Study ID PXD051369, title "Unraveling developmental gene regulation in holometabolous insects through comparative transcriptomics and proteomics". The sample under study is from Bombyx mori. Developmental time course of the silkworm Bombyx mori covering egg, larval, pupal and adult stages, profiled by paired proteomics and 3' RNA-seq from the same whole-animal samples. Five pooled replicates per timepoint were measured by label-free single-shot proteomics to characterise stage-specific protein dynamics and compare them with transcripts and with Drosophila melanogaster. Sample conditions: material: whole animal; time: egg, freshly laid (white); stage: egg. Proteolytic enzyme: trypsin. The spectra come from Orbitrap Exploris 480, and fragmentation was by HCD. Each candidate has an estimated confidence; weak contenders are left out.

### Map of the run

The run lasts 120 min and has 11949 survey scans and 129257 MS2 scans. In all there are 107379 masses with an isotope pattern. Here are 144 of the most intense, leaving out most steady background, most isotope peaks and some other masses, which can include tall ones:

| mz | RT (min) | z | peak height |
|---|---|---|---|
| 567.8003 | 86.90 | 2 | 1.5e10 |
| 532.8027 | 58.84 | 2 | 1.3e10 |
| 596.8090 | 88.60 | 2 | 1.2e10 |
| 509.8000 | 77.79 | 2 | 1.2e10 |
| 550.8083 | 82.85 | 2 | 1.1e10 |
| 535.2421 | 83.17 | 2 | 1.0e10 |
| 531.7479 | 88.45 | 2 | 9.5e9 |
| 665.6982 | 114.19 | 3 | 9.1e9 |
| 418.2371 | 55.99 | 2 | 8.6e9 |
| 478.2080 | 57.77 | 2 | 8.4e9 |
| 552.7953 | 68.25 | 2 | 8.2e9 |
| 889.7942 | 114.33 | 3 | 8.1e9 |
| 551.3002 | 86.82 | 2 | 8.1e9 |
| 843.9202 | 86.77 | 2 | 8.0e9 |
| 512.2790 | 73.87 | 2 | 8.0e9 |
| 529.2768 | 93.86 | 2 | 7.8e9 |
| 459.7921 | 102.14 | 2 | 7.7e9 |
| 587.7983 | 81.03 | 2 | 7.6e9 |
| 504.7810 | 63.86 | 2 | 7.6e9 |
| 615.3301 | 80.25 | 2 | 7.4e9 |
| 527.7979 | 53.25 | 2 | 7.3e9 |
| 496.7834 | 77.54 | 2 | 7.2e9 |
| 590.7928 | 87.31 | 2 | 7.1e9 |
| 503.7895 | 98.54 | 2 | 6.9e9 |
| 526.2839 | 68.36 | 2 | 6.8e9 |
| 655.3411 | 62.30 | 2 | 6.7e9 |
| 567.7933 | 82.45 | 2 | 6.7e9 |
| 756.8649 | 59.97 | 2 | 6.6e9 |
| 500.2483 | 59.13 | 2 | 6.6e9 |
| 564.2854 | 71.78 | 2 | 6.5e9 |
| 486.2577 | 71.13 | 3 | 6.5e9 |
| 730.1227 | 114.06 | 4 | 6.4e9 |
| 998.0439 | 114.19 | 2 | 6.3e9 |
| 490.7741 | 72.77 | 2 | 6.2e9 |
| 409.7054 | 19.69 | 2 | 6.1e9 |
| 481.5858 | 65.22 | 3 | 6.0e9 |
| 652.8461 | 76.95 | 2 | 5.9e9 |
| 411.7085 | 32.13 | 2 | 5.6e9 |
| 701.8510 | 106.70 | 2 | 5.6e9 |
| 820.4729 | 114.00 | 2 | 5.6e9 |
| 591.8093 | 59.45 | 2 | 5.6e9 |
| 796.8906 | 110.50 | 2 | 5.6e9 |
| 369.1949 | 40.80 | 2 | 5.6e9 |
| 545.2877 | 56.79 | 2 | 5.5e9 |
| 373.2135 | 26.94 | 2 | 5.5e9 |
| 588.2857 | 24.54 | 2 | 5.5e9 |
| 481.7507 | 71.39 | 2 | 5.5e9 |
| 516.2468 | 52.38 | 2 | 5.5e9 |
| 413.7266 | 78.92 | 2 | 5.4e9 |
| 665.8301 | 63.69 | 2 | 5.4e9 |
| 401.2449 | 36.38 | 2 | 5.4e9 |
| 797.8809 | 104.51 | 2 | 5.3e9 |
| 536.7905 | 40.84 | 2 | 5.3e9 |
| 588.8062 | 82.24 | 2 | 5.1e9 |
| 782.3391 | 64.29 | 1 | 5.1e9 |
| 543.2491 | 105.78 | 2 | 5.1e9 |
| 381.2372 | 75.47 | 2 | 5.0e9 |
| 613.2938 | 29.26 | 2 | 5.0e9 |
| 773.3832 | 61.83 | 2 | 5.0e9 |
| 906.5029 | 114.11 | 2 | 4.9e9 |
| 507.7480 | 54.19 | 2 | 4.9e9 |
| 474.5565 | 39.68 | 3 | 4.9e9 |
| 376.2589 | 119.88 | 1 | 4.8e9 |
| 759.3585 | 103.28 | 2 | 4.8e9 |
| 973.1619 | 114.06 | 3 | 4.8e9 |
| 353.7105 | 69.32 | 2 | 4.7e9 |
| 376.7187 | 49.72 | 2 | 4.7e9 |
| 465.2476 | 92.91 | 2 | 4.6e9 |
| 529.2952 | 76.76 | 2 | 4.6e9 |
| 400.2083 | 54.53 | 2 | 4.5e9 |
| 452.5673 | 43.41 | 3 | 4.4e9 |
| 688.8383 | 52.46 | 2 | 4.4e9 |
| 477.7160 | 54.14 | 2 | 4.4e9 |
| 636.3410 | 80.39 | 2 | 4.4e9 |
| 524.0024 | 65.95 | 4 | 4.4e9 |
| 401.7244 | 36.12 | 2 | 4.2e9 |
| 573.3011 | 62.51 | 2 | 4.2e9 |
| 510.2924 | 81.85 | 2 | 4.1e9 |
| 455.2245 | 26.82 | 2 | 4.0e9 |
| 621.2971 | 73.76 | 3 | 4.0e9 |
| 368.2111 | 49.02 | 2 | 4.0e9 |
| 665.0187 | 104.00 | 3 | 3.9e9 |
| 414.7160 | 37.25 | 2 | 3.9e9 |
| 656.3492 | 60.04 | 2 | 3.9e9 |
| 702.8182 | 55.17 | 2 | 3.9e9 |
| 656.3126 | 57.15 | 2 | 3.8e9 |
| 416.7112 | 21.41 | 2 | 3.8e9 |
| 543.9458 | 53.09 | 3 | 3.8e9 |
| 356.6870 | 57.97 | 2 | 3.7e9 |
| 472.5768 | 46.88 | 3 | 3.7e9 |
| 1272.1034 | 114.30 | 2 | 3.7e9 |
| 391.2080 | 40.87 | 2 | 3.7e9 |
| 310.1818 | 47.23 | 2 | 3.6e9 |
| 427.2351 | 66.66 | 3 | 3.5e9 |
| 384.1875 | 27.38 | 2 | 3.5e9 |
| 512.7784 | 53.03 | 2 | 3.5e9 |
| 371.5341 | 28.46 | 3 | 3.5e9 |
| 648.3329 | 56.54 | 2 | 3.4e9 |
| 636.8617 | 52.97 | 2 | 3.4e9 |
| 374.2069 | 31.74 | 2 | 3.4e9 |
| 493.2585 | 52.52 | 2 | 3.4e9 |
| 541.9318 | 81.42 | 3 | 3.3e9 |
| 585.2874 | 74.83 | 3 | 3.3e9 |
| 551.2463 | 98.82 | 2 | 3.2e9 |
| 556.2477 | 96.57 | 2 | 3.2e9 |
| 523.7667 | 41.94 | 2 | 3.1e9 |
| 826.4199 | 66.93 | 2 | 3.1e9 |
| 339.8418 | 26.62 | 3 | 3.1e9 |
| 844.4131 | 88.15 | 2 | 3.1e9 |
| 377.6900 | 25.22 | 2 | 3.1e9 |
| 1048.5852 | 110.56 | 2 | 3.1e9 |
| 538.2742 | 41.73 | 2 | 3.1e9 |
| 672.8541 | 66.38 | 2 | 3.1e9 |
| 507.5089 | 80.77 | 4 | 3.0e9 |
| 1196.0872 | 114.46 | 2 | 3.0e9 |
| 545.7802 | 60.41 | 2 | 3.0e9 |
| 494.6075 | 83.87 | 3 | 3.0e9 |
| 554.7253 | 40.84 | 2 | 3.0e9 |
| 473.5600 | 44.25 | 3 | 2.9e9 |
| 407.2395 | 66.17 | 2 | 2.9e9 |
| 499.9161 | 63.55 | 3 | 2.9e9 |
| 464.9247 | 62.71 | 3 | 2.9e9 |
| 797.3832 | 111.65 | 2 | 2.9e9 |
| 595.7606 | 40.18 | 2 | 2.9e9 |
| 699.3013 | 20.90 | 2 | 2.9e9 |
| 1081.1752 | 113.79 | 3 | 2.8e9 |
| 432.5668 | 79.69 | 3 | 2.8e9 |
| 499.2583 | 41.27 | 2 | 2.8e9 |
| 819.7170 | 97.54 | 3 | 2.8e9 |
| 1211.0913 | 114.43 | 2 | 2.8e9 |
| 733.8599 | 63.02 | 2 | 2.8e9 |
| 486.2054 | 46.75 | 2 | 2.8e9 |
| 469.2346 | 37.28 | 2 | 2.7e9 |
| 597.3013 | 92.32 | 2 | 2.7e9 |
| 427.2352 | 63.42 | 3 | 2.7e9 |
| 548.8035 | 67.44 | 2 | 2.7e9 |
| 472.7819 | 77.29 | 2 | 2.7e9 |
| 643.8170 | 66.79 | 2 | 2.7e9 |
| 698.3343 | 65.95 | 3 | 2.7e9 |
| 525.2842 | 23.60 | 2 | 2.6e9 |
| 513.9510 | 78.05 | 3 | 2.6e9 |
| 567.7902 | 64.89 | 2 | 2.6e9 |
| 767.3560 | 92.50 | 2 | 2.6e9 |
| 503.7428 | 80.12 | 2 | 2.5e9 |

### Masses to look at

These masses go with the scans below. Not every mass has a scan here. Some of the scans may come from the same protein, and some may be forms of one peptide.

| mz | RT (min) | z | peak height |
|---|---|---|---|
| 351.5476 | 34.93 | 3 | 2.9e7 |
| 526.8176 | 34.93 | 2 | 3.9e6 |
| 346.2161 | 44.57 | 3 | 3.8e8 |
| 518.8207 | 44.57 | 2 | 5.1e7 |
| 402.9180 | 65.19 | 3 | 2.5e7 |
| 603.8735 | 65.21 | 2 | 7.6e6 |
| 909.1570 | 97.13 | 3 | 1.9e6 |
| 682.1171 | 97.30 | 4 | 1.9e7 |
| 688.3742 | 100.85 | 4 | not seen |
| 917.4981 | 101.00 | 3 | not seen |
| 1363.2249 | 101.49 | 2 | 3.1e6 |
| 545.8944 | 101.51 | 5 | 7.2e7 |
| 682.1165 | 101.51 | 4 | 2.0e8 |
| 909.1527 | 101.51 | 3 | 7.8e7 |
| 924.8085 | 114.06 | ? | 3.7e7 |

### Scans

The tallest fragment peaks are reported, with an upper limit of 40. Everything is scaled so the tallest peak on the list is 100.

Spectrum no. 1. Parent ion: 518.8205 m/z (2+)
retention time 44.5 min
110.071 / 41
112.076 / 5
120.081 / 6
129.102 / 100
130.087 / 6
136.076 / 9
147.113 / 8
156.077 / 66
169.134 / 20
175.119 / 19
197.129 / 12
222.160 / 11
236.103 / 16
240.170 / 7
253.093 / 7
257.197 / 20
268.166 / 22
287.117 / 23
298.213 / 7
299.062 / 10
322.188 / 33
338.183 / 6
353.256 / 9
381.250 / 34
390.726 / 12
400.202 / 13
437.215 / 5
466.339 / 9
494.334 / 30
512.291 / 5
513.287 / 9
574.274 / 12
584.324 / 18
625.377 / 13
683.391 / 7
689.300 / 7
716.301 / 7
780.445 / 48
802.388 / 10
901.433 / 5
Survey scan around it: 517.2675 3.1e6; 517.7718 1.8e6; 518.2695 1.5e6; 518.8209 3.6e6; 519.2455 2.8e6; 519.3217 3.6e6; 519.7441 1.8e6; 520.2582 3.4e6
Best match: KKPVALLMH (secure, 99%)
From: Egg-specific protein (693022, Q17219)
Marked peaks:
  110.071 H immonium
  156.077 y_1
  240.170 b_2-NH3
  257.197 b_2
  268.166 internal PVA
  287.117 y_2
  298.213 internal ALL
  381.250 internal PVAL
  390.726 y_7(2+)
  400.202 y_3
  494.334 internal PVALL
  513.287 y_4
  584.324 y_5
  625.377 internal PVALLM
  683.391 y_6
  780.445 y_7

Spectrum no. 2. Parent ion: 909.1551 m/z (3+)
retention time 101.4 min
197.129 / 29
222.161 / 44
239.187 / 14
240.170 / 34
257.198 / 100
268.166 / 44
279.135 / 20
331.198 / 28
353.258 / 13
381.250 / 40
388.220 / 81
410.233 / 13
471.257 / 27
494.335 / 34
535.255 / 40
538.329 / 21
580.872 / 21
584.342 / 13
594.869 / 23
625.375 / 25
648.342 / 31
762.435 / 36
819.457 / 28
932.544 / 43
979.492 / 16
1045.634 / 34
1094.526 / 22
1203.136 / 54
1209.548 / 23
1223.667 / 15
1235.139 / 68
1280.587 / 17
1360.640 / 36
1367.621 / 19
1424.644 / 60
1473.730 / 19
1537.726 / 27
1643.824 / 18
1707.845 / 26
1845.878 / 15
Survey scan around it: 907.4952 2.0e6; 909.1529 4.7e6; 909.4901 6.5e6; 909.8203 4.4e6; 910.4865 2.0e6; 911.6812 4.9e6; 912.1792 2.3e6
Best match: KKPVALLMHGLLGSADDW(diox)LLM(ox)GPSK (probable, 85%)
From: Egg-specific protein (693022, Q17219)
Marked peaks:
  197.129 internal PV
  239.187 b_2-H2O
  240.170 b_2-NH3
  257.198 b_2
  268.166 internal PVA
  331.198 y_3
  381.250 internal PVAL
  388.220 y_4
  471.257 y_5-CH4SO
  494.335 internal PVALL
  535.255 y_5
  538.329 b_10(2+)
  584.342 y_6-CH4SO
  594.869 b_11(2+)
  625.375 internal PVALLM
  648.342 y_6
  979.492 y_8
  1094.526 y_9
  1203.136 y_23-CH4SO(2+)
  1209.548 y_10
  1235.139 y_23(2+)
  1280.587 y_11
  1360.640 y_13-CH4SO
  1367.621 y_12
  1424.644 y_13
  1473.730 y_14-CH4SO
  1537.726 y_14
  1643.824 y_16-CH4SO
  1707.845 y_16

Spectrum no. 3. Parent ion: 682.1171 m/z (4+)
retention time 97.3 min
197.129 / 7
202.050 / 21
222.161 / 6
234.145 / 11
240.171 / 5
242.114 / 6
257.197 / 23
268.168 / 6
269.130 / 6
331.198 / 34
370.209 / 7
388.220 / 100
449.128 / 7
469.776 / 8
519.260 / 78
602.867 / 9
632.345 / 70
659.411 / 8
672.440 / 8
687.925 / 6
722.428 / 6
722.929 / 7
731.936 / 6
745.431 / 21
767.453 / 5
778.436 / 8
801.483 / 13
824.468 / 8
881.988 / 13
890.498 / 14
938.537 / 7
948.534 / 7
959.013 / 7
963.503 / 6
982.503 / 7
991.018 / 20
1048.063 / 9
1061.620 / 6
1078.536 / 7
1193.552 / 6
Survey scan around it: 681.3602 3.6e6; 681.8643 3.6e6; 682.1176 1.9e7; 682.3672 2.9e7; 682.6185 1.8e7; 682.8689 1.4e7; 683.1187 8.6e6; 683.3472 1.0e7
Same neutral mass as scan 2, in a different charge state, but 4 min earlier. A modification may sit on another residue here, which would move the fragments between the two sites. Shared peaks include scan 2's b_2, y_3 and y_4.
Best match: KKPVALLM(ox)HGLLGSADDW(diox)LLMGPSK (favoured, 75%) / KKPVALLMH(ox)GLLGSADDW(diox)LLMGPSK (outside chance, 10%)
Positional isomers that this scan does not fully resolve.
From: Egg-specific protein (693022, Q17219)
Marked peaks, taking the likeliest candidate:
  197.129 internal PV
  234.145 y_2
  240.171 b_2-NH3
  242.114 internal GPS
  257.197 b_2
  268.168 internal PVA
  331.198 y_3
  370.209 y_4-H2O
  388.220 y_4
  449.128 internal DDW(diox)
  519.260 y_5
  602.867 b_11(2+)
  632.345 y_6
  659.411 b_12(2+)
  687.925 b_13(2+)
  722.428 b_14-H2O(2+)
  722.929 b_14-NH3(2+)
  745.431 y_7
  824.468 b_16(2+)
  881.988 b_17(2+)
  963.503 y_8
  982.503 b_18-NH3(2+)
  991.018 b_18(2+)
  1078.536 y_9
  1193.552 y_10

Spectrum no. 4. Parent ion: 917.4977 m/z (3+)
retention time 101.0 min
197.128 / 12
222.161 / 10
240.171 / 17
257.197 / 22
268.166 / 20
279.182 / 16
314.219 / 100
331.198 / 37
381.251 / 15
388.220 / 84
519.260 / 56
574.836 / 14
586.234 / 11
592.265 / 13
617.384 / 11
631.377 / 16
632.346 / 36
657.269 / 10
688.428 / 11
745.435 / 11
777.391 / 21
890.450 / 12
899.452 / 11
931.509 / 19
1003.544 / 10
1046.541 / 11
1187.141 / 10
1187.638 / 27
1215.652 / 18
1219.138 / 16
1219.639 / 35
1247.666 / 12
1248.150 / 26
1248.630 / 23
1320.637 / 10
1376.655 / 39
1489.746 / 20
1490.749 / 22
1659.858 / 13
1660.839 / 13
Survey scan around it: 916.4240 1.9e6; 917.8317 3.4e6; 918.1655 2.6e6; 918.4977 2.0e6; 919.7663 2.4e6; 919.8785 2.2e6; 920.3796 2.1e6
Best match: KKPVALLM(ox)H(cam)GLLGSADDWLLMGPSK (outside chance, 30%) / KK(cam)PVALLM(ox)HGLLGSADDWLLMGPSK (outside chance, 20%) / K(cam)KPVALLM(ox)HGLLGSADDWLLMGPSK (outside chance, 15%) / (cam)-KKPVALLM(ox)HGLLGSADDWLLMGPSK (outside chance, 5%)
Positional isomers that this scan does not fully resolve.
From: Egg-specific protein (693022, Q17219), if the peptide is right
Marked peaks, taking the likeliest candidate:
  197.128 internal PV
  240.171 b_2-NH3
  257.197 b_2
  268.166 internal PVA
  331.198 y_3
  381.251 internal PVAL
  388.220 y_4
  519.260 y_5
  574.836 b_10(2+)
  631.377 b_11(2+)
  632.346 y_6
  745.435 y_7
  931.509 y_8
  1046.541 y_9
  1376.655 y_13
  1489.746 y_14
  1490.749 y_14 isotope
  1659.858 y_16

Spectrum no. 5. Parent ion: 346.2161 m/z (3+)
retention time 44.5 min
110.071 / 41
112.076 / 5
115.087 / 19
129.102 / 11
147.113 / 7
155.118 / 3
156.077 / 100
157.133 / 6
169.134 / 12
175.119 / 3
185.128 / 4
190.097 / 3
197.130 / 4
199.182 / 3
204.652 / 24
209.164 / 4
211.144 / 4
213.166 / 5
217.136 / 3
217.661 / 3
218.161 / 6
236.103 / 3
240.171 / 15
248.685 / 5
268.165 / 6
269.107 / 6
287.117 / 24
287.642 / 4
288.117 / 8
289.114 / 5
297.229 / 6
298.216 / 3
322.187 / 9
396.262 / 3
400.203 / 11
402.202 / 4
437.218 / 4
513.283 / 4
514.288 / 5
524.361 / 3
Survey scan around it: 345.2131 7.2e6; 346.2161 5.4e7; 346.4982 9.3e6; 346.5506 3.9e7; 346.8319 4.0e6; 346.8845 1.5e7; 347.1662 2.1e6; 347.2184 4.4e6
Same neutral mass as scan 1, at another charge and at about the same time. Recurring here: scan 1's y_1, y_2, y_3 and y_4.
Best match: KKPVALLMH (secure, 99%)
From: Egg-specific protein (693022, Q17219)
Marked peaks:
  110.071 H immonium
  129.102 b_2(2+)
  156.077 y_1
  157.133 internal AL-CO
  169.134 internal PV-CO
  185.128 internal AL
  197.130 internal PV
  240.171 b_2-NH3
  268.165 internal PVA
  269.107 y_2-H2O
  287.117 y_2
  298.216 internal ALL
  396.262 internal KPVA
  400.203 y_3
  513.283 y_4
  524.361 b_5

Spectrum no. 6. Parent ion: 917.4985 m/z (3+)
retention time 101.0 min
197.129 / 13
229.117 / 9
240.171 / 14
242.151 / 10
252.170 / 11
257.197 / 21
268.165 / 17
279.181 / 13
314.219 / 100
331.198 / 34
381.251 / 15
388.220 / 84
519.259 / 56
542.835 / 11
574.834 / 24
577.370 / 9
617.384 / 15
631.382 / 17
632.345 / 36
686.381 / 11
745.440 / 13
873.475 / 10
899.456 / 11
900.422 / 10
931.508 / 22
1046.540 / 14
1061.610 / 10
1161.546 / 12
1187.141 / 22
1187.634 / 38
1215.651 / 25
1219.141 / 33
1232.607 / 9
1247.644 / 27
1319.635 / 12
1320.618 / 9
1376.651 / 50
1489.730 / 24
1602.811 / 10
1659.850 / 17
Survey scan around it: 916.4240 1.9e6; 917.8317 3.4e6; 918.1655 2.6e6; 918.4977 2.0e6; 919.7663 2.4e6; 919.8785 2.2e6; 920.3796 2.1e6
Compared with scan 2, this peptide measures about 25.03 Da heavier. Recurring here: scan 2's b_2, y_3 and y_4. Shifted by that mass, divided by the ion's charge: that scan's y_23(2+) to 1247.644.
Best match: KKPVALLM(ox)H(cam)GLLGSADDWLLMGPSK (uncertain, 55%) / KK(cam)PVALLM(ox)HGLLGSADDWLLMGPSK (outside chance, 5%) / K(cam)KPVALLM(ox)HGLLGSADDWLLMGPSK (outside chance, 5%)
Positional isomers that this scan does not fully resolve.
From: Egg-specific protein (693022, Q17219), if the peptide is right
Marked peaks, taking the likeliest candidate:
  197.129 internal PV
  240.171 b_2-NH3
  257.197 b_2
  268.165 internal PVA
  331.198 y_3
  381.251 internal PVAL
  388.220 y_4
  519.259 y_5
  574.834 b_10(2+)
  631.382 b_11(2+)
  632.345 y_6
  745.440 y_7
  931.508 y_8
  1046.540 y_9
  1161.546 y_10
  1215.651 y_23-CH4SO(2+)
  1232.607 y_11
  1247.644 y_23(2+)
  1319.635 y_12
  1376.651 y_13
  1489.730 y_14
  1602.811 y_15
  1659.850 y_16

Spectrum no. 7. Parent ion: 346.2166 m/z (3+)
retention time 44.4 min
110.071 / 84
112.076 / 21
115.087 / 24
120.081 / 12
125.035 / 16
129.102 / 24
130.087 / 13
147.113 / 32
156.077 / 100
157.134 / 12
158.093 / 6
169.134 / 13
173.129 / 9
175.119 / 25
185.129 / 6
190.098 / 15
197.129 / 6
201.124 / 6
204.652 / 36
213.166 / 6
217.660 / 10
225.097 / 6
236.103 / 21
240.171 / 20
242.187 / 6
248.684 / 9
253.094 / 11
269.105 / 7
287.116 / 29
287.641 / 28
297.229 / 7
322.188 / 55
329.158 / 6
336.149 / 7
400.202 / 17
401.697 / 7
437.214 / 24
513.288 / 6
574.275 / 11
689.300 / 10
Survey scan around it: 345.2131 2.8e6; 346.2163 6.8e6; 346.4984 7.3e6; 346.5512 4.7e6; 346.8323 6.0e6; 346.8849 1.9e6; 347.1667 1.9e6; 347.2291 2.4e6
The same precursor as scan 5 and at about the same time. Shared peaks include scan 5's b_2(2+), y_1, y_2, y_3 and y_4.
Best match: KKPVALLMH (secure, 99%)
From: Egg-specific protein (693022, Q17219)
Marked peaks:
  110.071 H immonium
  129.102 b_2(2+)
  156.077 y_1
  240.171 b_2-NH3
  269.105 y_2-H2O
  287.116 y_2
  400.202 y_3
  513.288 y_4

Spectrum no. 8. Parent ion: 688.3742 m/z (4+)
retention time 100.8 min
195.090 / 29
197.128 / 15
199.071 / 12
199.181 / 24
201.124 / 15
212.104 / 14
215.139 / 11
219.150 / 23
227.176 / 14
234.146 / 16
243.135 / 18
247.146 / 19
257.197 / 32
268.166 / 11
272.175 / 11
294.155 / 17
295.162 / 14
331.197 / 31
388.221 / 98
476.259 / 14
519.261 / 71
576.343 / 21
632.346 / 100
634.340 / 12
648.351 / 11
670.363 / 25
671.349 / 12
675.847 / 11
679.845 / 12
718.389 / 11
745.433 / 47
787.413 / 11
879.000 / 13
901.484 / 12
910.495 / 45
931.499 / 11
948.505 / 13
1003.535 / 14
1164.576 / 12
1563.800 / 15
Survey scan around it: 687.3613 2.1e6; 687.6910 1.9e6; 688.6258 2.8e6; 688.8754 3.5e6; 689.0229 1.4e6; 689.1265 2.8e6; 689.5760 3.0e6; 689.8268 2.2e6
Best match: unidentified

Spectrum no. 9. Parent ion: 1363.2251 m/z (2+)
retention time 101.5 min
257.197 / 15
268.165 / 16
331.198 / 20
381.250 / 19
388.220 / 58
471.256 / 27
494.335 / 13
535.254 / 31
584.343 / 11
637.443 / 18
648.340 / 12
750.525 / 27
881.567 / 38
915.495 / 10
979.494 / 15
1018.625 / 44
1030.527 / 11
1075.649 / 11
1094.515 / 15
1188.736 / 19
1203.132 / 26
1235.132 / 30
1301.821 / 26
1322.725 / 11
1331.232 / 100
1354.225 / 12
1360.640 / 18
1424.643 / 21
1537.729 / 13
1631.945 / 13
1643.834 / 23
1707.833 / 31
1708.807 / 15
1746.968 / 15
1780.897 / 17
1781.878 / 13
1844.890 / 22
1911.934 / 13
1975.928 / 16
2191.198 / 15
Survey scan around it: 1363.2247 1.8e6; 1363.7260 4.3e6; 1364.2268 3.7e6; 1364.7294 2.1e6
The same neutral mass as scan 2, in a different charge state and at about the same time. Recurring here: that scan's y_5, y_6, y_8, y_9, y_13, y_14, y_16 and y_23(2+).
Best match: KKPVALLMHGLLGSADDW(diox)LLM(ox)GPSK (probable, 90%)
From: Egg-specific protein (693022, Q17219)
Marked peaks:
  257.197 b_2
  268.165 internal PVA
  331.198 y_3
  381.250 internal PVAL
  388.220 y_4
  471.256 y_5-CH4SO
  494.335 internal PVALL
  535.254 y_5
  584.343 y_6-CH4SO
  637.443 b_6
  648.340 y_6
  750.525 b_7
  881.567 b_8
  915.495 y_8-CH4SO
  979.494 y_8
  1018.625 b_9
  1030.527 y_9-CH4SO
  1075.649 b_10
  1094.515 y_9
  1188.736 b_11
  1203.132 y_23-CH4SO(2+)
  1235.132 y_23(2+)
  1301.821 b_12
  1331.232 parent-CH4SO(2+)
  1354.225 parent-H2O(2+)
  1360.640 y_13-CH4SO
  1424.643 y_13
  1537.729 y_14
  1631.945 b_16
  1643.834 y_16-CH4SO
  1707.833 y_16
  1746.968 b_17
  1780.897 y_17-CH4SO
  1844.890 y_17
  1911.934 y_18-CH4SO
  1975.928 y_18
  2191.198 b_20

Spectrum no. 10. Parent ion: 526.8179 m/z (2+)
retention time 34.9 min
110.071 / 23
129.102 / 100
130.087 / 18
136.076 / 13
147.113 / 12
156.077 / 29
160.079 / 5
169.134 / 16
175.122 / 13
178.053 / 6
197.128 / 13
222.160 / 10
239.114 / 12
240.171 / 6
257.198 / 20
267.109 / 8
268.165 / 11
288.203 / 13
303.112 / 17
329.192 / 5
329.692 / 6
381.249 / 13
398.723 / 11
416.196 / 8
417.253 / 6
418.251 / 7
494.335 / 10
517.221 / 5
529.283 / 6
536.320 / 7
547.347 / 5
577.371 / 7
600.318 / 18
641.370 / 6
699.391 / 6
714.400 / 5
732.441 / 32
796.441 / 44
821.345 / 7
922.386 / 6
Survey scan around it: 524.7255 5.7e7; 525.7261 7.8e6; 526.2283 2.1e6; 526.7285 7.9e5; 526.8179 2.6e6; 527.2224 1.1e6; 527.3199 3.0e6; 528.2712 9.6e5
Relative to scan 7, this peptide measures about 15.99 Da heavier. The peaks in common include scan 7's y_1. Shifted by that mass: that scan's y_2 to 303.112, y_3 to 416.196, y_4 to 529.283.
Best match: KKPVALLM(ox)H (secure, 99%)
From: Egg-specific protein (693022, Q17219)
Marked peaks:
  110.071 H immonium
  156.077 y_1
  239.114 y_2-CH4SO
  240.171 b_2-NH3
  257.198 b_2
  268.165 internal PVA
  303.112 y_2
  381.249 internal PVAL
  398.723 y_7(2+)
  416.196 y_3
  494.335 internal PVALL
  529.283 y_4
  536.320 y_5-CH4SO
  600.318 y_5
  641.370 internal PVALLM(ox)
  699.391 y_6
  732.441 y_7-CH4SO
  796.441 y_7

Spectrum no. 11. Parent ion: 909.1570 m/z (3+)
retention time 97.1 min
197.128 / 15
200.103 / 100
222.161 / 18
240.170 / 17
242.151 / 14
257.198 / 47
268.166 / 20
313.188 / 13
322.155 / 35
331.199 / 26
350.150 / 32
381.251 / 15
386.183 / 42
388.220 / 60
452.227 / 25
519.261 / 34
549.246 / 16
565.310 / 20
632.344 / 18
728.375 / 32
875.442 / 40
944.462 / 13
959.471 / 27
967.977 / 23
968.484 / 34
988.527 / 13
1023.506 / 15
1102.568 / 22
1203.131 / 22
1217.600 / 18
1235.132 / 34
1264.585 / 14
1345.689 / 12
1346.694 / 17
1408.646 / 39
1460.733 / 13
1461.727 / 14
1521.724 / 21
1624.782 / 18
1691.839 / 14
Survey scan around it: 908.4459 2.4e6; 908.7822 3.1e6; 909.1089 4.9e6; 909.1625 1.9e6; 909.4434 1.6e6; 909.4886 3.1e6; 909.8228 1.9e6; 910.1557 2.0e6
Best match: KKPVALLM(ox)HGLLGSADDW(diox)LLMGPSK (outside chance, 30%)
From: Egg-specific protein (693022, Q17219), if the peptide is right
Marked peaks:
  240.170 b_2-NH3
  257.198 b_2
  268.166 internal PVA
  313.188 y_3-H2O
  331.199 y_3
  381.251 internal PVAL
  388.220 y_4
  519.261 y_5
  632.344 y_6
  1203.131 y_23-CH4SO(2+)
  1235.132 y_23(2+)
  1264.585 y_11
  1408.646 y_13
  1521.724 y_14
  1691.839 y_16

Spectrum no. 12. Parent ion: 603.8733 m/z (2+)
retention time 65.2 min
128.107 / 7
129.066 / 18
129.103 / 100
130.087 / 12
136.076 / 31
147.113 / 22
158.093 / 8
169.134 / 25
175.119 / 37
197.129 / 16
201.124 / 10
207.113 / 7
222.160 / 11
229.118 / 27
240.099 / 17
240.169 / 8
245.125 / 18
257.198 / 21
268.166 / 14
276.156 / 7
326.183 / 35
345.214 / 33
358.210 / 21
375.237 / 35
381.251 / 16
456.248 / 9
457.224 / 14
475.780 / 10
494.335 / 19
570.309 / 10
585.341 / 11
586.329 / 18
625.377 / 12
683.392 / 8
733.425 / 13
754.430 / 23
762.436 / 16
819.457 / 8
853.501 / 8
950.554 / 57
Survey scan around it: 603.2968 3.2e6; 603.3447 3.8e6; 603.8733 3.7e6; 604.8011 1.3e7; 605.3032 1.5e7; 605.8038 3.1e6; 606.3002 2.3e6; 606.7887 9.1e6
Compared with scan 7, this peptide measures about 170.10 Da heavier. Shifted by that mass: that scan's y_1 to 326.183 (y_3 here), y_2 to 457.224 (y_4 here), y_3 to 570.309 (y_5 here), y_4 to 683.392 (y_6 here).
Best match: KKPVALLMHGL (secure, 99%)
From: Egg-specific protein (693022, Q17219)
Marked peaks:
  240.169 b_2-NH3
  257.198 b_2
  268.166 internal PVA
  326.183 y_3
  381.251 internal PVAL
  457.224 y_4
  475.780 y_9(2+)
  494.335 internal PVALL
  570.309 y_5
  625.377 internal PVALLM
  683.392 y_6
  754.430 y_7
  853.501 y_8
  950.554 y_9

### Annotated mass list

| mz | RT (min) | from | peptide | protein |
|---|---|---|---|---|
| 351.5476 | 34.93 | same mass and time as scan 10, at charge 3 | KKPVALLM(ox)H | Egg-specific protein (Q17219) |
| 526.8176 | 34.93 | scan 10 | KKPVALLM(ox)H | Egg-specific protein (Q17219) |
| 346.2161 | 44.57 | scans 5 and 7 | KKPVALLMH | Egg-specific protein (Q17219) |
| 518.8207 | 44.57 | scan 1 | KKPVALLMH | Egg-specific protein (Q17219) |
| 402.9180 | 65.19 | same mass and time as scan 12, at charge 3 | KKPVALLMHGL | Egg-specific protein (Q17219) |
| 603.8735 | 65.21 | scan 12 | KKPVALLMHGL | Egg-specific protein (Q17219) |
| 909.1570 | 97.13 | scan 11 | KKPVALLM(ox)HGLLGSADDW(diox)LLMGPSK (only a guess) | Egg-specific protein (Q17219), if the peptide is right |
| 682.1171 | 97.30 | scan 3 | KKPVALLM(ox)HGLLGSADDW(diox)LLMGPSK (site uncertain) | Egg-specific protein (Q17219) |
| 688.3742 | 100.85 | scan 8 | unknown | - |
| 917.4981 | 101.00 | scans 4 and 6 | KKPVALLM(ox)H(cam)GLLGSADDWLLMGPSK (uncertain) | Egg-specific protein (Q17219), if the peptide is right |
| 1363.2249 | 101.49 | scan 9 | KKPVALLMHGLLGSADDW(diox)LLM(ox)GPSK | Egg-specific protein (Q17219) |
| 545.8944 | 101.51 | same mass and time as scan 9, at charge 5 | KKPVALLMHGLLGSADDW(diox)LLM(ox)GPSK | Egg-specific protein (Q17219) |
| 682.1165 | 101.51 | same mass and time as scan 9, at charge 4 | KKPVALLMHGLLGSADDW(diox)LLM(ox)GPSK | Egg-specific protein (Q17219) |
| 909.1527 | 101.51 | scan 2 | KKPVALLMHGLLGSADDW(diox)LLM(ox)GPSK | Egg-specific protein (Q17219) |
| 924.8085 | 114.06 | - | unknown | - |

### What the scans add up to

- Scans 1, 2, 3, 5, 7, 9, 10 and 12: 3 peptides of Egg-specific protein (693022, Q17219). These scans cover residues 232-256 of its 559 residues. Scans 4, 6 and 11 may belong here too.